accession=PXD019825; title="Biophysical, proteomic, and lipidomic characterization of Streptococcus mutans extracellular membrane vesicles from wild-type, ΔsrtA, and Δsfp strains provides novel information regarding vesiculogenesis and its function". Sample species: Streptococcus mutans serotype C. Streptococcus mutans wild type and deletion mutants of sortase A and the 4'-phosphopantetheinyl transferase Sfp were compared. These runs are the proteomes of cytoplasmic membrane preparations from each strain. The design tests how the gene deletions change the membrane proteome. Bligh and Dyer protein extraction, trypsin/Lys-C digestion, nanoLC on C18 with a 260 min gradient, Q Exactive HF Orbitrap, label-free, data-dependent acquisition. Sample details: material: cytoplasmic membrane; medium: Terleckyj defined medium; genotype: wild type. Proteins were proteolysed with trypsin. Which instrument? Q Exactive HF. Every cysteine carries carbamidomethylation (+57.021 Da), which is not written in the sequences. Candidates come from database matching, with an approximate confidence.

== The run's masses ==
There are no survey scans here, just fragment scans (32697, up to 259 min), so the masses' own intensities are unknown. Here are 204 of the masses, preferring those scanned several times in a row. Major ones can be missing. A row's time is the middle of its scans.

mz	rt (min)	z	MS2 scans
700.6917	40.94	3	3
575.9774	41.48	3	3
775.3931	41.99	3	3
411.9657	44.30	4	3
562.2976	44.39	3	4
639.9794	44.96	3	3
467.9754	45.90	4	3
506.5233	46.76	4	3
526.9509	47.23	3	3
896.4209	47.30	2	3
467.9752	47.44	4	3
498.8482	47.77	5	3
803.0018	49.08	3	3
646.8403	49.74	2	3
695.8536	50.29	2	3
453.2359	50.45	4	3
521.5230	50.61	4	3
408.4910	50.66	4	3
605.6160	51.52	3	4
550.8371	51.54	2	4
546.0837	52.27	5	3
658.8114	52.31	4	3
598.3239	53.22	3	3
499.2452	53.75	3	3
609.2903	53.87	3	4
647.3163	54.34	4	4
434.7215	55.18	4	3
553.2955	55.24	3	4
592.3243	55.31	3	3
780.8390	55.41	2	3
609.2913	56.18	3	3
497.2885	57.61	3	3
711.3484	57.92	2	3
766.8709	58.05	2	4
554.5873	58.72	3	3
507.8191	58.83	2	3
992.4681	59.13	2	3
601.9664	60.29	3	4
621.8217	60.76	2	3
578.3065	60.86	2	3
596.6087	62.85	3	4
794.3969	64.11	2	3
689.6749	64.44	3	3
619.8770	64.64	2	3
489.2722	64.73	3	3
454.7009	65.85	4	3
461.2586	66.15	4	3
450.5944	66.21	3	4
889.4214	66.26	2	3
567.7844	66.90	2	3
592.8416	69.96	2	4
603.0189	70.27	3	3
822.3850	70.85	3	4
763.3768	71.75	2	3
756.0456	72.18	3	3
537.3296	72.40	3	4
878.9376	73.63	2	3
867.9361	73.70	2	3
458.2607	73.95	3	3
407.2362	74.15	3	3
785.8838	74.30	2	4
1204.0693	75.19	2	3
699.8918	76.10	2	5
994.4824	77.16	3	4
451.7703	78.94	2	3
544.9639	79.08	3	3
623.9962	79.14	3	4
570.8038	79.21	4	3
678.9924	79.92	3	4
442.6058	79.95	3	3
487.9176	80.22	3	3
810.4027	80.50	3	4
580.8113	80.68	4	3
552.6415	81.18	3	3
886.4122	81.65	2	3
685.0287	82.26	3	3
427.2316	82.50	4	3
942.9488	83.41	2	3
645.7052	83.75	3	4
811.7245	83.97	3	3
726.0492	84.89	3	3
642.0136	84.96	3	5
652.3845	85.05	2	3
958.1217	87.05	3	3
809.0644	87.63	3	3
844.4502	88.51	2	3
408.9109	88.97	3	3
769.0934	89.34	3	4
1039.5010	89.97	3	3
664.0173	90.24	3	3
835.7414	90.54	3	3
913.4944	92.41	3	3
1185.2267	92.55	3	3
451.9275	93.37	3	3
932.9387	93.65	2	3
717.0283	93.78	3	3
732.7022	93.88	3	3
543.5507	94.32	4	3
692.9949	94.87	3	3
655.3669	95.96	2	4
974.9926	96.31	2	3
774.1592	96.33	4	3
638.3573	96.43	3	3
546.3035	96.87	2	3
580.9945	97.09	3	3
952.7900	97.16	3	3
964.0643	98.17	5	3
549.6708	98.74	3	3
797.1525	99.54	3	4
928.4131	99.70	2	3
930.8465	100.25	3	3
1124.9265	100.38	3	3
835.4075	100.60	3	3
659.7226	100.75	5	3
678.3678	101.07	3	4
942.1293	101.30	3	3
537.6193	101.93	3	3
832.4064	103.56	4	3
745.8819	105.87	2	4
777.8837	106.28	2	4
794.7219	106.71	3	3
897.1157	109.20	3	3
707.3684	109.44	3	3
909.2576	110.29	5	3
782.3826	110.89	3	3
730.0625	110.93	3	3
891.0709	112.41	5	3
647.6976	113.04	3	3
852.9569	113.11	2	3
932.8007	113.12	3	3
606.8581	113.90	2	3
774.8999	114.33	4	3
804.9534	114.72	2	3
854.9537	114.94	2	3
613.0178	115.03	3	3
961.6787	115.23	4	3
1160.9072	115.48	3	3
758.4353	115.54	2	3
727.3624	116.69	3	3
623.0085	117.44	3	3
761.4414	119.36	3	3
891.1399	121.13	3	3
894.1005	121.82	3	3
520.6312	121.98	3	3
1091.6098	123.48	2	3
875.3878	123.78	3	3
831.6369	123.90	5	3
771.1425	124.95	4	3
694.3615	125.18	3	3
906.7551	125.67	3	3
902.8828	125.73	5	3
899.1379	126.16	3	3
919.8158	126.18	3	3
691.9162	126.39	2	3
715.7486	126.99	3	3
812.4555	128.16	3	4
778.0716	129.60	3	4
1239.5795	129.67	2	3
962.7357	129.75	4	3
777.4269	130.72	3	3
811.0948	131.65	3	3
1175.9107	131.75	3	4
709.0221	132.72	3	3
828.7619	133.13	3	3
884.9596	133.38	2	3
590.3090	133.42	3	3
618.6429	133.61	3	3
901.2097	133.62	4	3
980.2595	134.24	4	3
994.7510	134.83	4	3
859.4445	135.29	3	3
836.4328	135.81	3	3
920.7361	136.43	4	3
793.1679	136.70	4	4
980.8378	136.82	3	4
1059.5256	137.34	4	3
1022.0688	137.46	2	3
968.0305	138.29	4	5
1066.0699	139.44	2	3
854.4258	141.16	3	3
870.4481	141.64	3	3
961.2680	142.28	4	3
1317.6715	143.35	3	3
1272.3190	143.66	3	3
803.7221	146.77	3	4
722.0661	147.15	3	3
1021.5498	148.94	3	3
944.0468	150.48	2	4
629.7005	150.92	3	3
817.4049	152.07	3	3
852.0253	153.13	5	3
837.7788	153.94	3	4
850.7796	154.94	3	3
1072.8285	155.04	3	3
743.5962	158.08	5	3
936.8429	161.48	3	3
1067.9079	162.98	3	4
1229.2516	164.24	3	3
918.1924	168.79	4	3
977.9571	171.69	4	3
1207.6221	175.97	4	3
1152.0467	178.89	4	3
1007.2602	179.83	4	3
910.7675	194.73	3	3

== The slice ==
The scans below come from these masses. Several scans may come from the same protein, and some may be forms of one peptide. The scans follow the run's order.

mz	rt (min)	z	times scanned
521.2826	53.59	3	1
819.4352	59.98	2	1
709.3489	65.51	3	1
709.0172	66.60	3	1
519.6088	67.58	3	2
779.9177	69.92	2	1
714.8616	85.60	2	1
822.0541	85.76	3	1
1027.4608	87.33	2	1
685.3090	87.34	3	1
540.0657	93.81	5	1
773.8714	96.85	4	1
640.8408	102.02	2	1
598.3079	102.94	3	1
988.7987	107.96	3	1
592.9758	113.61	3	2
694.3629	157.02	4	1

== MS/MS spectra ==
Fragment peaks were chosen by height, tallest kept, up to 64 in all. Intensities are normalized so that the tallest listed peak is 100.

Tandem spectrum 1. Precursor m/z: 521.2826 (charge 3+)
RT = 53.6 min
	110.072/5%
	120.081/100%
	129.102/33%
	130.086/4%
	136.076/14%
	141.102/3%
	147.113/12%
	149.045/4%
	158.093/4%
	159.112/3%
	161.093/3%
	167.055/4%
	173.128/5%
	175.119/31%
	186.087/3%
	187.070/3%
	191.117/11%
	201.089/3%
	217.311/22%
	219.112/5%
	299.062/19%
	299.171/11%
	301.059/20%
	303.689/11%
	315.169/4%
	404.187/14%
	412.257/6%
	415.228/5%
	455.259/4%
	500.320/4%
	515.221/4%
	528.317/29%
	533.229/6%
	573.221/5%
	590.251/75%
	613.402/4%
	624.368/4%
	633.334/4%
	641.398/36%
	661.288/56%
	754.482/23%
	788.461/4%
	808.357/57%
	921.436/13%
Interpretation: TKANILIFAGENDR (98%)
Protein: Dienelactone hydrolase family protein (IGS65_000375, A0AAX1K3P4)
Annotation:
	110.072/5% = ?
	120.081/100% = immonium F
	129.102/33% = ?
	130.086/4% = ?
	136.076/14% = ?
	141.102/3% = ?
	147.113/12% = ?
	149.045/4% = ?
	158.093/4% = y1-NH3
	159.112/3% = ?
	161.093/3% = ?
	167.055/4% = ?
	173.128/5% = ?
	175.119/31% = y1
	186.087/3% = int(AN)
	187.070/3% = int(GE)
	191.117/11% = int(FA-CO)
	201.089/3% = ?
	217.311/22% = ?
	219.112/5% = int(FA)
	299.062/19% = ?
	299.171/11% = int(ANI)
	301.059/20% = ?
	303.689/11% = ?
	315.169/4% = ?
	404.187/14% = y3
	412.257/6% = int(ANIL)
	415.228/5% = b4
	455.259/4% = ?
	500.320/4% = a5
	515.221/4% = y4-H2O
	528.317/29% = b5
	533.229/6% = y4
	573.221/5% = y5-NH3
	590.251/75% = y5
	613.402/4% = a6
	624.368/4% = b6-NH3
	633.334/4% = ?
	641.398/36% = b6
	661.288/56% = y6
	754.482/23% = b7
	788.461/4% = ?
	808.357/57% = y7
	921.436/13% = y8

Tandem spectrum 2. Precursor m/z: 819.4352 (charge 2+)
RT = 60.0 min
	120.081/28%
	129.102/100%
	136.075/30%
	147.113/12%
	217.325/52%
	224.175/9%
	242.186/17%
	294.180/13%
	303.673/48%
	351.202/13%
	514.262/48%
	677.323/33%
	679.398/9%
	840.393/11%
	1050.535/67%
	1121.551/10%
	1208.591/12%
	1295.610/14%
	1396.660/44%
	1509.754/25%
Interpretation: KLTSSAPIYYYGFK (99%)
Protein: UDP-N-acetylmuramate--L-alanine ligase (murC, Q8DSP4)
Annotation:
	120.081/28% = immonium F
	129.102/100% = y1-H2O
	136.075/30% = immonium Y
	147.113/12% = y1
	217.325/52% = ?
	224.175/9% = b2-H2O
	242.186/17% = b2
	294.180/13% = y2
	303.673/48% = ?
	351.202/13% = y3
	514.262/48% = y4
	677.323/33% = y5
	679.398/9% = ?
	840.393/11% = y6
	1050.535/67% = y8
	1121.551/10% = y9
	1208.591/12% = y10
	1295.610/14% = y11
	1396.660/44% = y12
	1509.754/25% = y13

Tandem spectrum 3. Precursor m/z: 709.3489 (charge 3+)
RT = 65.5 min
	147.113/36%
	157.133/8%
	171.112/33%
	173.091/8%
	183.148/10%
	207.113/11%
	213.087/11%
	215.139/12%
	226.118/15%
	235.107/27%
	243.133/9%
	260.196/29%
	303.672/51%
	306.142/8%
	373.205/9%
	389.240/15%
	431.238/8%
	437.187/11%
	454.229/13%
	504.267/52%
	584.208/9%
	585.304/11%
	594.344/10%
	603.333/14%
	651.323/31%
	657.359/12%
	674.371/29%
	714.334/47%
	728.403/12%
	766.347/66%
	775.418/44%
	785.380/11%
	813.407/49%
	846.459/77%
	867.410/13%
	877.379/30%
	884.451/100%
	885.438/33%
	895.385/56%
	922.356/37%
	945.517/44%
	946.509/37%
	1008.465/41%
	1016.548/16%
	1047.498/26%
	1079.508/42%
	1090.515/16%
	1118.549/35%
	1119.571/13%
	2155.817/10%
Interpretation: KDNNIEVAYALEN(+0.98)GYHFK (99%)
Protein: UDP-N-acetylmuramate--L-alanine ligase (murC, Q8DSP4)
Annotation:
	147.113/36% = y1
	157.133/8% = ?
	171.112/33% = int(VA)
	173.091/8% = ?
	183.148/10% = ?
	207.113/11% = int(AY-CO)
	213.087/11% = ?
	215.139/12% = int(IE-CO)
	226.118/15% = b2-H2O
	235.107/27% = int(AY)
	243.133/9% = int(IE)
	260.196/29% = ?
	303.672/51% = ?
	306.142/8% = int(AYA)
	373.205/9% = ?
	389.240/15% = ?
	431.238/8% = y3
	437.187/11% = ?
	454.229/13% = ?
	504.267/52% = ?
	584.208/9% = ?
	585.304/11% = b5
	594.344/10% = ?
	603.333/14% = ?
	651.323/31% = y5
	657.359/12% = ?
	674.371/29% = ?
	714.334/47% = b6
	728.403/12% = ?
	766.347/66% = y6
	775.418/44% = ?
	785.380/11% = ?
	813.407/49% = b7
	846.459/77% = ?
	867.410/13% = b8-NH3
	877.379/30% = y7-H2O
	884.451/100% = b8
	885.438/33% = ?
	895.385/56% = y7
	922.356/37% = ?
	945.517/44% = ?
	946.509/37% = ?
	1008.465/41% = y8
	1016.548/16% = ?
	1047.498/26% = b9
	1079.508/42% = y9
	1090.515/16% = ?
	1118.549/35% = b10
	1119.571/13% = ?
	2155.817/10% = ?

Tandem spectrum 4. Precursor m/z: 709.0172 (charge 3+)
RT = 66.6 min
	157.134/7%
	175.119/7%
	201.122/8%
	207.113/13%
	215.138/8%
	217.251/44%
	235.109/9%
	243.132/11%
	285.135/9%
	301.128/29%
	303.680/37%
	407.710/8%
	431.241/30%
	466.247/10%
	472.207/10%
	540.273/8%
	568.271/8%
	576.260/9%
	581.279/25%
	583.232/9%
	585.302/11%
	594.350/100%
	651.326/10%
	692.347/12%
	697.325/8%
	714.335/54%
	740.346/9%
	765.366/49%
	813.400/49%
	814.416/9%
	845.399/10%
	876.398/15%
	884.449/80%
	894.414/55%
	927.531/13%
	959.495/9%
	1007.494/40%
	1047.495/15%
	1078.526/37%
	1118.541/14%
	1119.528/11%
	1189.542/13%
Against scan 3, this peptide measures about 1.00 Da lighter. Recurring here: scan 3's b5, b6, b7, b8, b9, b10, y3 and y5. Shifted by that mass: scan 3's y6 to 765.366, y9 to 1078.526.
Interpretation: KDNNIEVAYALENGYHFK (99%)
Protein: UDP-N-acetylmuramate--L-alanine ligase (murC, Q8DSP4)
Annotation:
	157.134/7% = ?
	175.119/7% = ?
	201.122/8% = ?
	207.113/13% = int(AY-CO)
	215.138/8% = int(IE-CO)
	217.251/44% = ?
	235.109/9% = int(AY)
	243.132/11% = int(IE)
	285.135/9% = int(HF)
	301.128/29% = int(YH)
	303.680/37% = ?
	407.710/8% = ?
	431.241/30% = y3
	466.247/10% = ?
	472.207/10% = b4
	540.273/8% = ?
	568.271/8% = b5-NH3
	576.260/9% = ?
	581.279/25% = ?
	583.232/9% = ?
	585.302/11% = b5
	594.350/100% = ?
	651.326/10% = y5
	692.347/12% = ?
	697.325/8% = b6-NH3
	714.335/54% = b6
	740.346/9% = ?
	765.366/49% = y6
	813.400/49% = b7
	814.416/9% = ?
	845.399/10% = ?
	876.398/15% = y7-H2O
	884.449/80% = b8
	894.414/55% = y7
	927.531/13% = ?
	959.495/9% = ?
	1007.494/40% = y8
	1047.495/15% = b9
	1078.526/37% = y9
	1118.541/14% = b10
	1119.528/11% = ?
	1189.542/13% = ?

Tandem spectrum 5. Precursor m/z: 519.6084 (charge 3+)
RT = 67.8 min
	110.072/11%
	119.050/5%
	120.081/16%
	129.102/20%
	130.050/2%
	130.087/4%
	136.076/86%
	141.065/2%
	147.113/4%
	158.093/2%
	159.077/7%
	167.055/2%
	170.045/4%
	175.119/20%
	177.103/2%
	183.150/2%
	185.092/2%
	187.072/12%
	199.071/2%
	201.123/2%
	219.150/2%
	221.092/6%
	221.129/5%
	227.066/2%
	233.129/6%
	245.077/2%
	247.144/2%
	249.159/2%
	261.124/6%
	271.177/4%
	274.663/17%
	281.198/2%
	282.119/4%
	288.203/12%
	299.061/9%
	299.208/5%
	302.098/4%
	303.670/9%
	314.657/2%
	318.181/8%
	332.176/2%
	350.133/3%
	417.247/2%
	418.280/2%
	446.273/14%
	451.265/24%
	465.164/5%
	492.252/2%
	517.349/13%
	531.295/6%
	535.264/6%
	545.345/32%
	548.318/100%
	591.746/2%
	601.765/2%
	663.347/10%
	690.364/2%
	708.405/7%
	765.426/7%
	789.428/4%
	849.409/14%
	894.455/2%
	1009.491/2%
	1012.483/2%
Interpretation: KGLFVYGEDPYLR (99%)
Protein: UDP-N-acetylmuramate--L-alanine ligase (murC, Q8DSP4)
Annotation:
	110.072/11% = ?
	119.050/5% = ?
	120.081/16% = immonium F
	129.102/20% = ?
	130.050/2% = ?
	130.087/4% = ?
	136.076/86% = immonium Y
	141.065/2% = ?
	147.113/4% = ?
	158.093/2% = y1-NH3
	159.077/7% = int(GE-CO)
	167.055/2% = ?
	170.045/4% = ?
	175.119/20% = y1
	177.103/2% = ?
	183.150/2% = ?
	185.092/2% = ?
	187.072/12% = int(GE)
	199.071/2% = ?
	201.123/2% = ?
	219.150/2% = int(FV-CO)
	221.092/6% = int(YG)
	221.129/5% = ?
	227.066/2% = int(ED-H2O)
	233.129/6% = int(PY-CO)
	245.077/2% = int(ED)
	247.144/2% = int(FV)
	249.159/2% = ?
	261.124/6% = int(PY)
	271.177/4% = y2-NH3
	274.663/17% = y4++
	281.198/2% = b3-H2O
	282.119/4% = ?
	288.203/12% = y2
	299.061/9% = ?
	299.208/5% = b3
	302.098/4% = int(GED)
	303.670/9% = ?
	314.657/2% = ?
	318.181/8% = int(GLF)
	332.176/2% = y5++
	350.133/3% = int(YGE)
	417.247/2% = int(GLFV)
	418.280/2% = a4
	446.273/14% = b4
	451.265/24% = y3
	465.164/5% = int(YGED)
	492.252/2% = ?
	517.349/13% = a5
	531.295/6% = y4-NH3
	535.264/6% = ?
	545.345/32% = b5
	548.318/100% = y4
	591.746/2% = ?
	601.765/2% = ?
	663.347/10% = y5
	690.364/2% = ?
	708.405/7% = b6
	765.426/7% = b7
	789.428/4% = ?
	849.409/14% = y7
	894.455/2% = ?
	1009.491/2% = b9
	1012.483/2% = y8

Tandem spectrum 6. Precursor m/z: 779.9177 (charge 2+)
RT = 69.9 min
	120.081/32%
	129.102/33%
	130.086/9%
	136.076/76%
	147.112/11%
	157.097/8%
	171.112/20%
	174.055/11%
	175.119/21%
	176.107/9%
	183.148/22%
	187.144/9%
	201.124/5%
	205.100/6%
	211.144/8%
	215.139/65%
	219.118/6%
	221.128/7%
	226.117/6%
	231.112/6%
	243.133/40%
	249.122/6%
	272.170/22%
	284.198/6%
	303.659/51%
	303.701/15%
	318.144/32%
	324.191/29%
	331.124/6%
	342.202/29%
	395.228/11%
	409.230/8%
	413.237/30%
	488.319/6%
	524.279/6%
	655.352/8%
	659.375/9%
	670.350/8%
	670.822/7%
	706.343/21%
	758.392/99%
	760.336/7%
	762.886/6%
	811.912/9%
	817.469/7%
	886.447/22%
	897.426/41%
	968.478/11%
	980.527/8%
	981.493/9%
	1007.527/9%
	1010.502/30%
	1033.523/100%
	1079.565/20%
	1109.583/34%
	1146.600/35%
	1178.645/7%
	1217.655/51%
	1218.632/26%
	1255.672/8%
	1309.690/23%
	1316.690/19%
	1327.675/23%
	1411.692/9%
Interpretation: EIVAIFQPHTFTR (90%)
Protein: UDP-N-acetylmuramate--L-alanine ligase (murC, Q8DSP4)
Annotation:
	120.081/32% = immonium F
	129.102/33% = ?
	130.086/9% = ?
	136.076/76% = ?
	147.112/11% = ?
	157.097/8% = ?
	171.112/20% = int(VA)
	174.055/11% = ?
	175.119/21% = y1
	176.107/9% = ?
	183.148/22% = ?
	187.144/9% = ?
	201.124/5% = ?
	205.100/6% = ?
	211.144/8% = ?
	215.139/65% = a2
	219.118/6% = ?
	221.128/7% = int(TF-CO)
	226.117/6% = int(QP)
	231.112/6% = int(TF-H2O)
	243.133/40% = b2
	249.122/6% = int(TF)
	272.170/22% = ?
	284.198/6% = int(IVA)
	303.659/51% = ?
	303.701/15% = ?
	318.144/32% = ?
	324.191/29% = b3-H2O
	331.124/6% = ?
	342.202/29% = b3
	395.228/11% = b4-H2O
	409.230/8% = ?
	413.237/30% = b4
	488.319/6% = ?
	524.279/6% = y4
	655.352/8% = ?
	659.375/9% = ?
	670.350/8% = ?
	670.822/7% = ?
	706.343/21% = ?
	758.392/99% = y6
	760.336/7% = ?
	762.886/6% = ?
	811.912/9% = ?
	817.469/7% = ?
	886.447/22% = y7
	897.426/41% = ?
	968.478/11% = ?
	980.527/8% = ?
	981.493/9% = ?
	1007.527/9% = ?
	1010.502/30% = ?
	1033.523/100% = y8
	1079.565/20% = ?
	1109.583/34% = ?
	1146.600/35% = y9
	1178.645/7% = ?
	1217.655/51% = ?
	1218.632/26% = ?
	1255.672/8% = ?
	1309.690/23% = ?
	1316.690/19% = ?
	1327.675/23% = ?
	1411.692/9% = ?

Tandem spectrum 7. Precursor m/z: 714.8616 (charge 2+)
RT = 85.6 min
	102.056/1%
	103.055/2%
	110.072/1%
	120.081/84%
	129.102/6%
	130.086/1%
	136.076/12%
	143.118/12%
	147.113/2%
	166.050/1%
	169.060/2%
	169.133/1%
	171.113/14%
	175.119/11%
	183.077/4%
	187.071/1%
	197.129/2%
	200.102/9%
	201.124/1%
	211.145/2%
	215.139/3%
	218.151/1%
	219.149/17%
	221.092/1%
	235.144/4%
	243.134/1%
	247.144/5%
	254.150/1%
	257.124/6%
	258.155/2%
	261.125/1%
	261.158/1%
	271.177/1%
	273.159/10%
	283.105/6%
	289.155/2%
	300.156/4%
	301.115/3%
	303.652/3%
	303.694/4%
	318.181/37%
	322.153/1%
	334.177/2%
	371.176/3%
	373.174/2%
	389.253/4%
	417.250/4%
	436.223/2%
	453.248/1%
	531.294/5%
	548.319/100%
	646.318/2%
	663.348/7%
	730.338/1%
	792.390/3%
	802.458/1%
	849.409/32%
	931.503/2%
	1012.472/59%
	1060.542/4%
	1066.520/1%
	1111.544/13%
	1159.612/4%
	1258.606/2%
Relative to scan 5, this peptide measures about 128.09 Da lighter. Shared peaks include that scan's y1, y4, y5, y7 and y8. Moved by the same mass: scan 5's b3 to 171.113 (b2 here), b4 to 318.181 (b3 here), b5 to 417.250 (b4 here).
Interpretation: GLFVYGEDPYLR (99%)
Protein: UDP-N-acetylmuramate--L-alanine ligase (murC, Q8DSP4)
Annotation:
	102.056/1% = immonium E
	103.055/2% = ?
	110.072/1% = ?
	120.081/84% = immonium F
	129.102/6% = ?
	130.086/1% = ?
	136.076/12% = immonium Y
	143.118/12% = a2
	147.113/2% = ?
	166.050/1% = ?
	169.060/2% = int(GE-H2O)
	169.133/1% = ?
	171.113/14% = b2
	175.119/11% = y1
	183.077/4% = ?
	187.071/1% = int(GE)
	197.129/2% = ?
	200.102/9% = ?
	201.124/1% = ?
	211.145/2% = ?
	215.139/3% = ?
	218.151/1% = ?
	219.149/17% = int(FV-CO)
	221.092/1% = int(YG)
	235.144/4% = ?
	243.134/1% = ?
	247.144/5% = int(FV)
	254.150/1% = ?
	257.124/6% = ?
	258.155/2% = ?
	261.125/1% = int(PY)
	261.158/1% = int(LF)
	271.177/1% = y2-NH3
	273.159/10% = ?
	283.105/6% = ?
	289.155/2% = ?
	300.156/4% = ?
	301.115/3% = ?
	303.652/3% = ?
	303.694/4% = ?
	318.181/37% = b3
	322.153/1% = ?
	334.177/2% = ?
	371.176/3% = ?
	373.174/2% = ?
	389.253/4% = a4
	417.250/4% = b4
	436.223/2% = ?
	453.248/1% = ?
	531.294/5% = y4-NH3
	548.319/100% = y4
	646.318/2% = y5-NH3
	663.348/7% = y5
	730.338/1% = ?
	792.390/3% = y6
	802.458/1% = ?
	849.409/32% = y7
	931.503/2% = ?
	1012.472/59% = y8
	1060.542/4% = ?
	1066.520/1% = ?
	1111.544/13% = y9
	1159.612/4% = ?
	1258.606/2% = y10

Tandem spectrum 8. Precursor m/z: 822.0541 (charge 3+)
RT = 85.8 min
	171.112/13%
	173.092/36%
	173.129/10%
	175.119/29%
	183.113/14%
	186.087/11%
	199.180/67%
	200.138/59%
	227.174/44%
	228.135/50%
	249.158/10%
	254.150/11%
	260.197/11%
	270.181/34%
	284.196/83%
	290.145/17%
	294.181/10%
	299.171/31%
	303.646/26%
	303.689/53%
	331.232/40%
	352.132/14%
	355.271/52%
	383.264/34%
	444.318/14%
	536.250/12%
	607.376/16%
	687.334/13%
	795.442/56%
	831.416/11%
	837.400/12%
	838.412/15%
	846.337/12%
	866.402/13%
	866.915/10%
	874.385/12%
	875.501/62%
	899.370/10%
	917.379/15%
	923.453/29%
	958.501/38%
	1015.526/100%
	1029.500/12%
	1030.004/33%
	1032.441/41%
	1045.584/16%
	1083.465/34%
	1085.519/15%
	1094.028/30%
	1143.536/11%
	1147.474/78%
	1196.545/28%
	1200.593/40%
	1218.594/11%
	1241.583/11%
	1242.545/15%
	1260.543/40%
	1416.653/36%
Interpretation: TATSDEGTTALSEGQGYGMYIAIK (90%)
Protein: Glucanase (IGS65_001480, A0AAX1K3B2)
Annotation:
	171.112/13% = ?
	173.092/36% = b2
	173.129/10% = ?
	175.119/29% = ?
	183.113/14% = ?
	186.087/11% = ?
	199.180/67% = ?
	200.138/59% = ?
	227.174/44% = ?
	228.135/50% = ?
	249.158/10% = ?
	254.150/11% = ?
	260.197/11% = y2
	270.181/34% = ?
	284.196/83% = ?
	290.145/17% = ?
	294.181/10% = ?
	299.171/31% = ?
	303.646/26% = ?
	303.689/53% = ?
	331.232/40% = y3
	352.132/14% = int(YGM)
	355.271/52% = ?
	383.264/34% = ?
	444.318/14% = y4
	536.250/12% = ?
	607.376/16% = y5
	687.334/13% = ?
	795.442/56% = y7
	831.416/11% = ?
	837.400/12% = ?
	838.412/15% = ?
	846.337/12% = b9-H2O
	866.402/13% = ?
	866.915/10% = ?
	874.385/12% = ?
	875.501/62% = ?
	899.370/10% = ?
	917.379/15% = b10-H2O
	923.453/29% = ?
	958.501/38% = y8
	1015.526/100% = y9
	1029.500/12% = ?
	1030.004/33% = ?
	1032.441/41% = ?
	1045.584/16% = ?
	1083.465/34% = ?
	1085.519/15% = ?
	1094.028/30% = ?
	1143.536/11% = ?
	1147.474/78% = ?
	1196.545/28% = ?
	1200.593/40% = y11
	1218.594/11% = ?
	1241.583/11% = ?
	1242.545/15% = ?
	1260.543/40% = ?
	1416.653/36% = ?

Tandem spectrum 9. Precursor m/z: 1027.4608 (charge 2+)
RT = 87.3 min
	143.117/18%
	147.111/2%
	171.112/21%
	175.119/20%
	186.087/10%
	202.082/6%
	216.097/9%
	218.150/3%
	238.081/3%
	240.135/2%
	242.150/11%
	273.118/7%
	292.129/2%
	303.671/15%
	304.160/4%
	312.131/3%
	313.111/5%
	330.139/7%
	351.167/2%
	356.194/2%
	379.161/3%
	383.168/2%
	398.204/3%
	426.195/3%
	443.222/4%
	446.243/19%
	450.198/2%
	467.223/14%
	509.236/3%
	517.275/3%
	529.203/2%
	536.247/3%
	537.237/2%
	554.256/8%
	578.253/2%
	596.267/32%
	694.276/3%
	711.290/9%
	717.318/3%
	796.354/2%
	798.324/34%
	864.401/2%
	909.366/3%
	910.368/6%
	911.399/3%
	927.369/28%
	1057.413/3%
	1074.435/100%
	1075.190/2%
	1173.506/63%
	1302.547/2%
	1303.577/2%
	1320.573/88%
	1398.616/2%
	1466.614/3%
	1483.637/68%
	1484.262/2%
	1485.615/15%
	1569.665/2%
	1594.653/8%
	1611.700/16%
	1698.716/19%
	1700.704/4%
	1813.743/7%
Interpretation: GLANSQYFVFESDEYER (99%)
Protein: UDP-N-acetylmuramate--L-alanine ligase (murC, Q8DSP4)
Annotation:
	143.117/18% = a2
	147.111/2% = ?
	171.112/21% = b2
	175.119/20% = y1
	186.087/10% = int(AN)
	202.082/6% = int(NS)
	216.097/9% = int(SQ)
	218.150/3% = ?
	238.081/3% = ?
	240.135/2% = ?
	242.150/11% = b3
	273.118/7% = int(ANS)
	292.129/2% = int(QY)
	303.671/15% = ?
	304.160/4% = y2
	312.131/3% = int(NSQ-H2O)
	313.111/5% = ?
	330.139/7% = int(NSQ)
	351.167/2% = ?
	356.194/2% = b4
	379.161/3% = int(SQY)
	383.168/2% = ?
	398.204/3% = ?
	426.195/3% = b5-NH3
	443.222/4% = b5
	446.243/19% = ?
	450.198/2% = y3-NH3
	467.223/14% = y3
	509.236/3% = ?
	517.275/3% = ?
	529.203/2% = y8-NH3++
	536.247/3% = ?
	537.237/2% = ?
	554.256/8% = b6-NH3
	578.253/2% = y4-H2O
	596.267/32% = y4
	694.276/3% = ?
	711.290/9% = y5
	717.318/3% = b7-NH3
	796.354/2% = ?
	798.324/34% = y6
	864.401/2% = ?
	909.366/3% = y7-H2O
	910.368/6% = ?
	911.399/3% = ?
	927.369/28% = y7
	1057.413/3% = y8-NH3
	1074.435/100% = y8
	1075.190/2% = ?
	1173.506/63% = y9
	1302.547/2% = y10-H2O
	1303.577/2% = ?
	1320.573/88% = y10
	1398.616/2% = ?
	1466.614/3% = y11-NH3
	1483.637/68% = y11
	1484.262/2% = ?
	1485.615/15% = ?
	1569.665/2% = ?
	1594.653/8% = y12-NH3
	1611.700/16% = y12
	1698.716/19% = y13
	1700.704/4% = ?
	1813.743/7% = ?

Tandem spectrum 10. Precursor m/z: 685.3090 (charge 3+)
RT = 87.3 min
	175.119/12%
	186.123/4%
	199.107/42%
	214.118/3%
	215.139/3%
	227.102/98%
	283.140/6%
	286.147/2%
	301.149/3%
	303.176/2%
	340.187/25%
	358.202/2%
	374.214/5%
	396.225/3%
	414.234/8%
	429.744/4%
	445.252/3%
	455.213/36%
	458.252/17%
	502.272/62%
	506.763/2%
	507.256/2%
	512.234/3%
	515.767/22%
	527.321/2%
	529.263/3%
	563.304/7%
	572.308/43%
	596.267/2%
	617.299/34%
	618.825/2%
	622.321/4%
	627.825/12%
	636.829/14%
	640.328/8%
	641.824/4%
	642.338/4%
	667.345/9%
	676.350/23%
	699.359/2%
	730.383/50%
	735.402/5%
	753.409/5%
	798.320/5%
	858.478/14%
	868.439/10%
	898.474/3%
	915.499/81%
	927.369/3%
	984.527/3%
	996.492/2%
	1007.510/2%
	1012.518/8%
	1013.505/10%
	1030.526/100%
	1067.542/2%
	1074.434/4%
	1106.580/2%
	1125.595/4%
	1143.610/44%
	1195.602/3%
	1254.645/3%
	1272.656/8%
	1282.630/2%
The same neutral mass as scan 9, in a different charge state and at about the same time. Recurring here: that scan's y1, y4, y6, y7 and y8.
Interpretation: GLANSQYFVFESDEYER (90%)
Protein: UDP-N-acetylmuramate--L-alanine ligase (murC, Q8DSP4)
Annotation:
	175.119/12% = y1
	186.123/4% = ?
	199.107/42% = ?
	214.118/3% = ?
	215.139/3% = ?
	227.102/98% = ?
	283.140/6% = ?
	286.147/2% = y2-H2O
	301.149/3% = ?
	303.176/2% = ?
	340.187/25% = ?
	358.202/2% = ?
	374.214/5% = ?
	396.225/3% = ?
	414.234/8% = ?
	429.744/4% = ?
	445.252/3% = ?
	455.213/36% = ?
	458.252/17% = ?
	502.272/62% = ?
	506.763/2% = ?
	507.256/2% = ?
	512.234/3% = ?
	515.767/22% = ?
	527.321/2% = ?
	529.263/3% = ?
	563.304/7% = ?
	572.308/43% = ?
	596.267/2% = y4
	617.299/34% = ?
	618.825/2% = ?
	622.321/4% = ?
	627.825/12% = ?
	636.829/14% = ?
	640.328/8% = ?
	641.824/4% = ?
	642.338/4% = ?
	667.345/9% = ?
	676.350/23% = ?
	699.359/2% = ?
	730.383/50% = ?
	735.402/5% = ?
	753.409/5% = ?
	798.320/5% = y6
	858.478/14% = ?
	868.439/10% = ?
	898.474/3% = ?
	915.499/81% = ?
	927.369/3% = y7
	984.527/3% = ?
	996.492/2% = ?
	1007.510/2% = ?
	1012.518/8% = ?
	1013.505/10% = ?
	1030.526/100% = ?
	1067.542/2% = ?
	1074.434/4% = y8
	1106.580/2% = ?
	1125.595/4% = ?
	1143.610/44% = ?
	1195.602/3% = ?
	1254.645/3% = ?
	1272.656/8% = ?
	1282.630/2% = ?

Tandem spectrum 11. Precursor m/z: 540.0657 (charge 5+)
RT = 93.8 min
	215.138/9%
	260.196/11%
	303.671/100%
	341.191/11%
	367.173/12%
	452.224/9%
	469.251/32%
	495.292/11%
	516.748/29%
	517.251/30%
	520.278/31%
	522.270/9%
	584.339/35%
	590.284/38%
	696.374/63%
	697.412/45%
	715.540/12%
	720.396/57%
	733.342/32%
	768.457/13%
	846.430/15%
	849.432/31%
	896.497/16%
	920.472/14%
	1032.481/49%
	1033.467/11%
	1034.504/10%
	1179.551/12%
Interpretation: RYHEFLGEFMNQFTSLGVAGAHGK (90%)
Protein: UDP-N-acetylmuramate--L-alanine ligase (murC, Q8DSP4)
Annotation:
	215.138/9% = ?
	260.196/11% = ?
	303.671/100% = ?
	341.191/11% = y3
	367.173/12% = b5++
	452.224/9% = b7++
	469.251/32% = y5
	495.292/11% = ?
	516.748/29% = b8++
	517.251/30% = b8++ 13C
	520.278/31% = ?
	522.270/9% = ?
	584.339/35% = ?
	590.284/38% = b9++
	696.374/63% = y8
	697.412/45% = ?
	715.540/12% = ?
	720.396/57% = ?
	733.342/32% = b5
	768.457/13% = ?
	846.430/15% = b6
	849.432/31% = ?
	896.497/16% = y10
	920.472/14% = ?
	1032.481/49% = b8
	1033.467/11% = ?
	1034.504/10% = ?
	1179.551/12% = b9
Likely interfering peptide: KAIVDGLAESIMELK (3+, m/z 539.64): 260.196 y2, 520.278 y4, 584.339 b6, 720.396 y6, 768.457 b8, 849.432 y7, 920.472 y8

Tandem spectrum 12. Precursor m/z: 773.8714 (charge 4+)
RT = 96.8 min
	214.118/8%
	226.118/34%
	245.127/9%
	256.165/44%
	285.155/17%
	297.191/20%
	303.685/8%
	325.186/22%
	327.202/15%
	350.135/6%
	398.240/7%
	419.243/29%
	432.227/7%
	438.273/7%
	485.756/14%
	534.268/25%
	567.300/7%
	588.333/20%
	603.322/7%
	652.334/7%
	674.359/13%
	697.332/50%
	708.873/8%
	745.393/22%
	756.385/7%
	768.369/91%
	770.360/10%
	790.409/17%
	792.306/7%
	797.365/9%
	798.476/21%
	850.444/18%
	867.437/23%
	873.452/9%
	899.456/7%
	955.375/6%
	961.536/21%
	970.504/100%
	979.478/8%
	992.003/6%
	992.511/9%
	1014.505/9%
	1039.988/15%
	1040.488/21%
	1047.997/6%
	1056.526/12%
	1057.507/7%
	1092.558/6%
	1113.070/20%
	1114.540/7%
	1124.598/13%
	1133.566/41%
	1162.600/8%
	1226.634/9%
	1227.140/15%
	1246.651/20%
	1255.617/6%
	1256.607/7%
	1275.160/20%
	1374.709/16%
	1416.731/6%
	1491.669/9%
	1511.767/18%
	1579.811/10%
Interpretation: KLTSSAPIYYYGFKDNDDFVAYDIMR (90%)
Protein: UDP-N-acetylmuramate--L-alanine ligase (murC, Q8DSP4)
Annotation:
	214.118/8% = ?
	226.118/34% = ?
	245.127/9% = ?
	256.165/44% = ?
	285.155/17% = ?
	297.191/20% = ?
	303.685/8% = ?
	325.186/22% = ?
	327.202/15% = ?
	350.135/6% = int(AYD)
	398.240/7% = ?
	419.243/29% = y3
	432.227/7% = ?
	438.273/7% = ?
	485.756/14% = ?
	534.268/25% = y4
	567.300/7% = ?
	588.333/20% = b6
	603.322/7% = ?
	652.334/7% = ?
	674.359/13% = ?
	697.332/50% = y5
	708.873/8% = ?
	745.393/22% = ?
	756.385/7% = ?
	768.369/91% = y6
	770.360/10% = ?
	790.409/17% = ?
	792.306/7% = ?
	797.365/9% = ?
	798.476/21% = b8
	850.444/18% = ?
	867.437/23% = y7
	873.452/9% = ?
	899.456/7% = ?
	955.375/6% = ?
	961.536/21% = b9
	970.504/100% = ?
	979.478/8% = ?
	992.003/6% = ?
	992.511/9% = ?
	1014.505/9% = y8
	1039.988/15% = b18++
	1040.488/21% = b18++ 13C
	1047.997/6% = ?
	1056.526/12% = ?
	1057.507/7% = ?
	1092.558/6% = ?
	1113.070/20% = ?
	1114.540/7% = ?
	1124.598/13% = b10
	1133.566/41% = ?
	1162.600/8% = ?
	1226.634/9% = ?
	1227.140/15% = ?
	1246.651/20% = ?
	1255.617/6% = ?
	1256.607/7% = ?
	1275.160/20% = ?
	1374.709/16% = ?
	1416.731/6% = ?
	1491.669/9% = ?
	1511.767/18% = ?
	1579.811/10% = ?
Likely interfering peptide: AAIAAFPGAVLEDDIKHQIYPQAANAVGSR (4+, m/z 774.16): 256.165 b3, 327.202 b4, 398.240 b5, 603.322 y6, 674.359 y7, 745.393 y8, 873.452 y9, 970.504 y10, 1133.566 y11, 1226.634 b13, 1246.651 y12, 1374.709 y13, 1511.767 y14

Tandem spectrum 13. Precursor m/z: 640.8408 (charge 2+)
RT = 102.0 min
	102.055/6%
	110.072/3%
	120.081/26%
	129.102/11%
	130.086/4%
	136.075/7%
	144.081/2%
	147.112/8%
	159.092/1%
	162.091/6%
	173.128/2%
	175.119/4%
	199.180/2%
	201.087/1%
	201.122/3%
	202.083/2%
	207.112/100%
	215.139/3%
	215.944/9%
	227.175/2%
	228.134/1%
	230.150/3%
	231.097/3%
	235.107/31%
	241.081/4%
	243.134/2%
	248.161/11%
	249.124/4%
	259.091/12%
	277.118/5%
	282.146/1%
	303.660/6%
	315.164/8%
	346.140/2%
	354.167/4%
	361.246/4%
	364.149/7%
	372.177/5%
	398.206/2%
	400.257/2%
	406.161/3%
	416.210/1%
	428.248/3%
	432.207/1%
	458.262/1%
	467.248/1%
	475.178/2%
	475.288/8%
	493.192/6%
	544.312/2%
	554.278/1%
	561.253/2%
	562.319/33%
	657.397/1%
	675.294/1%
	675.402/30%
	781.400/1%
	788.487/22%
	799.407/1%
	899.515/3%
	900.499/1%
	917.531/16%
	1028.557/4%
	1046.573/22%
Interpretation: SFEELLSNLTK (99%)
Protein: UDP-N-acetylmuramate--L-alanine ligase (murC, Q8DSP4)
Annotation:
	102.055/6% = immonium E
	110.072/3% = ?
	120.081/26% = immonium F
	129.102/11% = y1-H2O
	130.086/4% = y1-NH3
	136.075/7% = ?
	144.081/2% = ?
	147.112/8% = y1
	159.092/1% = ?
	162.091/6% = ?
	173.128/2% = int(LS-CO)
	175.119/4% = ?
	199.180/2% = int(LL-CO)
	201.087/1% = ?
	201.122/3% = int(LS)
	202.083/2% = int(SN)
	207.112/100% = a2
	215.139/3% = int(LT)
	215.944/9% = ?
	227.175/2% = int(LL)
	228.134/1% = int(NL)
	230.150/3% = y2-H2O
	231.097/3% = int(EE-CO)
	235.107/31% = b2
	241.081/4% = int(EE-H2O)
	243.134/2% = int(EL)
	248.161/11% = y2
	249.124/4% = int(FE-CO)
	259.091/12% = int(EE)
	277.118/5% = int(FE)
	282.146/1% = ?
	303.660/6% = ?
	315.164/8% = int(LSN)
	346.140/2% = b3-H2O
	354.167/4% = int(EEL-H2O)
	361.246/4% = y3
	364.149/7% = b3
	372.177/5% = int(EEL)
	398.206/2% = ?
	400.257/2% = ?
	406.161/3% = int(FEE)
	416.210/1% = int(SNLT)
	428.248/3% = int(LLSN)
	432.207/1% = ?
	458.262/1% = y4-NH3
	467.248/1% = ?
	475.178/2% = b4-H2O
	475.288/8% = y4
	493.192/6% = b4
	544.312/2% = y5-H2O
	554.278/1% = ?
	561.253/2% = ?
	562.319/33% = y5
	657.397/1% = y6-H2O
	675.294/1% = ?
	675.402/30% = y6
	781.400/1% = ?
	788.487/22% = y7
	799.407/1% = ?
	899.515/3% = y8-H2O
	900.499/1% = y8-NH3
	917.531/16% = y8
	1028.557/4% = y9-H2O
	1046.573/22% = y9

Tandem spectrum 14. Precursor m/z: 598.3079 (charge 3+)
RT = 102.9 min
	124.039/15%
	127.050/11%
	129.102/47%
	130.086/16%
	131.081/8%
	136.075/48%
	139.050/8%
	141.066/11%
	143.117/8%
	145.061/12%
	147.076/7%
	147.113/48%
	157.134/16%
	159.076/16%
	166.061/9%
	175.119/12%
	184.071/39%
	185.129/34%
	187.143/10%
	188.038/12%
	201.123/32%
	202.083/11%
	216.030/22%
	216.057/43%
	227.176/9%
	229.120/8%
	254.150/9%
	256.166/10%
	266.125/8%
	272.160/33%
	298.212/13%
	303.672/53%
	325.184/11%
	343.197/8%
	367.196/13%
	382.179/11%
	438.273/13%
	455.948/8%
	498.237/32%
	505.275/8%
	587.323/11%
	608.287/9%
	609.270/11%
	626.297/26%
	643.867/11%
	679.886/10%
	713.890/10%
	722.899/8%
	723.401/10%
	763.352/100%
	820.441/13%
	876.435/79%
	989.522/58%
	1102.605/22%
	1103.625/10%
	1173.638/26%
Interpretation: GSGM(+15.99)SALALLLHQMGYK (99%)
Protein: UDP-N-acetylmuramate--L-alanine ligase (murC, Q8DSP4)
Annotation:
	124.039/15% = ?
	127.050/11% = b2-H2O
	129.102/47% = y1-H2O
	130.086/16% = y1-NH3
	131.081/8% = int(SA-CO)
	136.075/48% = immonium Y
	139.050/8% = ?
	141.066/11% = int(SA-H2O)
	143.117/8% = ?
	145.061/12% = b2
	147.076/7% = y2-NH3++
	147.113/48% = y1
	157.134/16% = int(AL-CO)
	159.076/16% = int(SA)
	166.061/9% = ?
	175.119/12% = ?
	184.071/39% = b3-H2O
	185.129/34% = int(AL)
	187.143/10% = ?
	188.038/12% = ?
	201.123/32% = ?
	202.083/11% = b3
	216.030/22% = ?
	216.057/43% = ?
	227.176/9% = int(LL)
	229.120/8% = ?
	254.150/9% = int(SAL-H2O)
	256.166/10% = int(ALA)
	266.125/8% = int(HQ)
	272.160/33% = int(SAL)
	298.212/13% = int(LAL)
	303.672/53% = ?
	325.184/11% = ?
	343.197/8% = int(SALA)
	367.196/13% = y3
	382.179/11% = y6++
	438.273/13% = ?
	455.948/8% = ?
	498.237/32% = y4
	505.275/8% = ?
	587.323/11% = y10++
	608.287/9% = ?
	609.270/11% = y5-NH3
	626.297/26% = y5
	643.867/11% = y11++
	679.886/10% = ?
	713.890/10% = y13-H2O++
	722.899/8% = y13++
	723.401/10% = y13++ 13C
	763.352/100% = y6
	820.441/13% = ?
	876.435/79% = y7
	989.522/58% = y8
	1102.605/22% = y9
	1103.625/10% = b12-CH4SO
	1173.638/26% = y10

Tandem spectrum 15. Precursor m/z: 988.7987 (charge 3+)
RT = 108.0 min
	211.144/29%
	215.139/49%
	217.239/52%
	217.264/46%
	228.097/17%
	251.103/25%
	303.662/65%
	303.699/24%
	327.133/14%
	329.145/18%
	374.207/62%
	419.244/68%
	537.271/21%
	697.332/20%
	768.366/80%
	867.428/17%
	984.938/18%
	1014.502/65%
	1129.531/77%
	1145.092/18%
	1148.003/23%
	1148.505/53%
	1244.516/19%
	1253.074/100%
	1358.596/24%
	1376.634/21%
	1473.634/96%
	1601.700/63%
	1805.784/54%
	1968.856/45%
Compared with scan 12, the neutral mass is about 128.08 Da lighter. Shared peaks include that scan's y3, y5, y6, y7 and y8.
Interpretation: LTSSAPIYYYGFKDNDDFVAYDIMR (99%)
Protein: UDP-N-acetylmuramate--L-alanine ligase (murC, Q8DSP4)
Annotation:
	211.144/29% = int(PI)
	215.139/49% = b2
	217.239/52% = ?
	217.264/46% = ?
	228.097/17% = ?
	251.103/25% = ?
	303.662/65% = ?
	303.699/24% = ?
	327.133/14% = int(YY)
	329.145/18% = ?
	374.207/62% = int(PIY)
	419.244/68% = y3
	537.271/21% = int(PIYY)
	697.332/20% = y5
	768.366/80% = y6
	867.428/17% = y7
	984.938/18% = y16++
	1014.502/65% = y8
	1129.531/77% = y9
	1145.092/18% = ?
	1148.003/23% = y18++
	1148.505/53% = y18++ 13C
	1244.516/19% = ?
	1253.074/100% = y20++
	1358.596/24% = y11
	1376.634/21% = ?
	1473.634/96% = y12
	1601.700/63% = y13
	1805.784/54% = y15
	1968.856/45% = y16

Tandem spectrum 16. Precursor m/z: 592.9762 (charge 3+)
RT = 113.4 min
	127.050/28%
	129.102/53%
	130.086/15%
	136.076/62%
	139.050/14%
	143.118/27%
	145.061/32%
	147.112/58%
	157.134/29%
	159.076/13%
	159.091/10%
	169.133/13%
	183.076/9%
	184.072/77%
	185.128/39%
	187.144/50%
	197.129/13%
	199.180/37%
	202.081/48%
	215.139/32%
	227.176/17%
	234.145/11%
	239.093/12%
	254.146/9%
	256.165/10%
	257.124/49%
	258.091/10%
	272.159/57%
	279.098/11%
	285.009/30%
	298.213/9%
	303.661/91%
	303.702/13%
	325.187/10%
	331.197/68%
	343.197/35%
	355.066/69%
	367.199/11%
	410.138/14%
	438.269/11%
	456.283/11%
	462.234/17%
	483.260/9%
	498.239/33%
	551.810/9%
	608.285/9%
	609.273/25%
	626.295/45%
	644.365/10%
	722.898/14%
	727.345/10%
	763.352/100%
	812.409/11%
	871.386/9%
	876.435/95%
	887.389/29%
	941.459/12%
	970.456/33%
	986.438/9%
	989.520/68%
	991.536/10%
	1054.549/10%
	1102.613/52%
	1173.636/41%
Against scan 14, the neutral mass is about 16.00 Da lighter. Shared peaks include that scan's y4, y5, y6, y7, y8, y9, y10 and y13++.
Interpretation: GSGMSALALLLHQMGYK (99%)
Protein: UDP-N-acetylmuramate--L-alanine ligase (murC, Q8DSP4)
Annotation:
	127.050/28% = b2-H2O
	129.102/53% = y1-H2O
	130.086/15% = y1-NH3
	136.076/62% = immonium Y
	139.050/14% = ?
	143.118/27% = ?
	145.061/32% = b2
	147.112/58% = y1
	157.134/29% = int(AL-CO)
	159.076/13% = int(SA)
	159.091/10% = ?
	169.133/13% = ?
	183.076/9% = ?
	184.072/77% = b3-H2O
	185.128/39% = int(AL)
	187.144/50% = ?
	197.129/13% = ?
	199.180/37% = int(LL-CO)
	202.081/48% = b3
	215.139/32% = ?
	227.176/17% = int(LL)
	234.145/11% = ?
	239.093/12% = ?
	254.146/9% = ?
	256.165/10% = int(ALA)
	257.124/49% = ?
	258.091/10% = ?
	272.159/57% = int(SAL)
	279.098/11% = ?
	285.009/30% = ?
	298.213/9% = int(LAL)
	303.661/91% = ?
	303.702/13% = ?
	325.187/10% = ?
	331.197/68% = ?
	343.197/35% = int(SALA)
	355.066/69% = ?
	367.199/11% = y3
	410.138/14% = ?
	438.269/11% = ?
	456.283/11% = ?
	462.234/17% = ?
	483.260/9% = ?
	498.239/33% = y4
	551.810/9% = y9++
	608.285/9% = ?
	609.273/25% = y5-NH3
	626.295/45% = y5
	644.365/10% = ?
	722.898/14% = y13++
	727.345/10% = ?
	763.352/100% = y6
	812.409/11% = ?
	871.386/9% = ?
	876.435/95% = y7
	887.389/29% = ?
	941.459/12% = ?
	970.456/33% = ?
	986.438/9% = ?
	989.520/68% = y8
	991.536/10% = ?
	1054.549/10% = ?
	1102.613/52% = y9
	1173.636/41% = y10

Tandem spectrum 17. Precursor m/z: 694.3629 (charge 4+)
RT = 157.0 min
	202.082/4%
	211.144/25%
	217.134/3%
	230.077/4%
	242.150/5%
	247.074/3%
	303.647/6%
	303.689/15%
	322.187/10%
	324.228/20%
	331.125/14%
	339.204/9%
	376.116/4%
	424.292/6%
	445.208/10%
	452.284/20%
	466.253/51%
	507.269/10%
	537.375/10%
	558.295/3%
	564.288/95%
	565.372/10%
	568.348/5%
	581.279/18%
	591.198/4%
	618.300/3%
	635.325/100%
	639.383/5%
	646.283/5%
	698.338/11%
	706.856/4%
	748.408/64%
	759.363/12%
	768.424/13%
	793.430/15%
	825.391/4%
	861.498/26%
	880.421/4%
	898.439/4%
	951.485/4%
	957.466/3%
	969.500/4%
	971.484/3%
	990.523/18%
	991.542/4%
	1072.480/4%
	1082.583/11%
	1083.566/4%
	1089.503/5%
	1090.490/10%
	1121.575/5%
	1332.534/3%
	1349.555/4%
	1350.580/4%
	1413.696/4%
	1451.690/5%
Interpretation: AGIPILPFAESNITNDMEIIAGNAFR (99%)
Protein: UDP-N-acetylmuramate--L-alanine ligase (murC, Q8DSP4)
Annotation:
	202.082/4% = int(SN)
	211.144/25% = int(IP)
	217.134/3% = ?
	230.077/4% = int(ND)
	242.150/5% = b3
	247.074/3% = int(DM)
	303.647/6% = ?
	303.689/15% = ?
	322.187/10% = y2
	324.228/20% = int(IPI)
	331.125/14% = int(ESN)
	339.204/9% = b4
	376.116/4% = int(DME)
	424.292/6% = a5
	445.208/10% = int(PFAE)
	452.284/20% = b5
	466.253/51% = ?
	507.269/10% = y4
	537.375/10% = a6
	558.295/3% = ?
	564.288/95% = y5
	565.372/10% = b6
	568.348/5% = int(PILPF)
	581.279/18% = ?
	591.198/4% = ?
	618.300/3% = y6-NH3
	635.325/100% = y6
	639.383/5% = int(PILPFA)
	646.283/5% = int(PFAESN)
	698.338/11% = ?
	706.856/4% = ?
	748.408/64% = y7
	759.363/12% = ?
	768.424/13% = ?
	793.430/15% = ?
	825.391/4% = ?
	861.498/26% = y8
	880.421/4% = ?
	898.439/4% = ?
	951.485/4% = ?
	957.466/3% = ?
	969.500/4% = ?
	971.484/3% = ?
	990.523/18% = y9
	991.542/4% = ?
	1072.480/4% = ?
	1082.583/11% = ?
	1083.566/4% = ?
	1089.503/5% = ?
	1090.490/10% = ?
	1121.575/5% = y10
	1332.534/3% = ?
	1349.555/4% = ?
	1350.580/4% = ?
	1413.696/4% = ?
	1451.690/5% = y13
Likely interfering peptide: ALHDNFSIKEGLMTTIHAYTGDQMVLDGPHR (5+, m/z 694.34): 466.253 y4, 581.279 y5, 793.430 y7, 898.439 b8

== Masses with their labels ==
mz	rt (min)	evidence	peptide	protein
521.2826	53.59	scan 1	TKANILIFAGENDR	Dienelactone hydrolase family protein (A0AAX1K3P4)
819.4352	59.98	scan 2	KLTSSAPIYYYGFK	murC
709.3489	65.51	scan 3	KDNNIEVAYALEN(+0.98)GYHFK	murC
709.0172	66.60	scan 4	KDNNIEVAYALENGYHFK	murC
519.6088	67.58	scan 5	KGLFVYGEDPYLR	murC
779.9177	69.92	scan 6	EIVAIFQPHTFTR	murC
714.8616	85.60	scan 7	GLFVYGEDPYLR	murC
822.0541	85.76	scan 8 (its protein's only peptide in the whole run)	TATSDEGTTALSEGQGYGMYIAIK	Glucanase (A0AAX1K3B2) (rests on one peptide)
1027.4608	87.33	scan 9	GLANSQYFVFESDEYER	murC
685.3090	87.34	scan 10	GLANSQYFVFESDEYER	murC
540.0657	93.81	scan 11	RYHEFLGEFMNQFTSLGVAGAHGK	murC
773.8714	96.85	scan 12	KLTSSAPIYYYGFKDNDDFVAYDIMR	murC
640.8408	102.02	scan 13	SFEELLSNLTK	murC
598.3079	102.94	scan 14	GSGM(+15.99)SALALLLHQMGYK	murC
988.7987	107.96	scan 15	LTSSAPIYYYGFKDNDDFVAYDIMR	murC
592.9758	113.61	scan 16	GSGMSALALLLHQMGYK	murC
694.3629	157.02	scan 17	AGIPILPFAESNITNDMEIIAGNAFR	murC

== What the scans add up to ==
- Scans 2, 3, 4, 5, 6, 7, 9, 10, 11, 12, 13, 14, 15, 16 and 17: 12 peptides of UDP-N-acetylmuramate--L-alanine ligase (murC, Q8DSP4). These scans cover residues 21-37, 56-123, 151-167, 209-247, 346-358 and 439-449 of its 452 residues.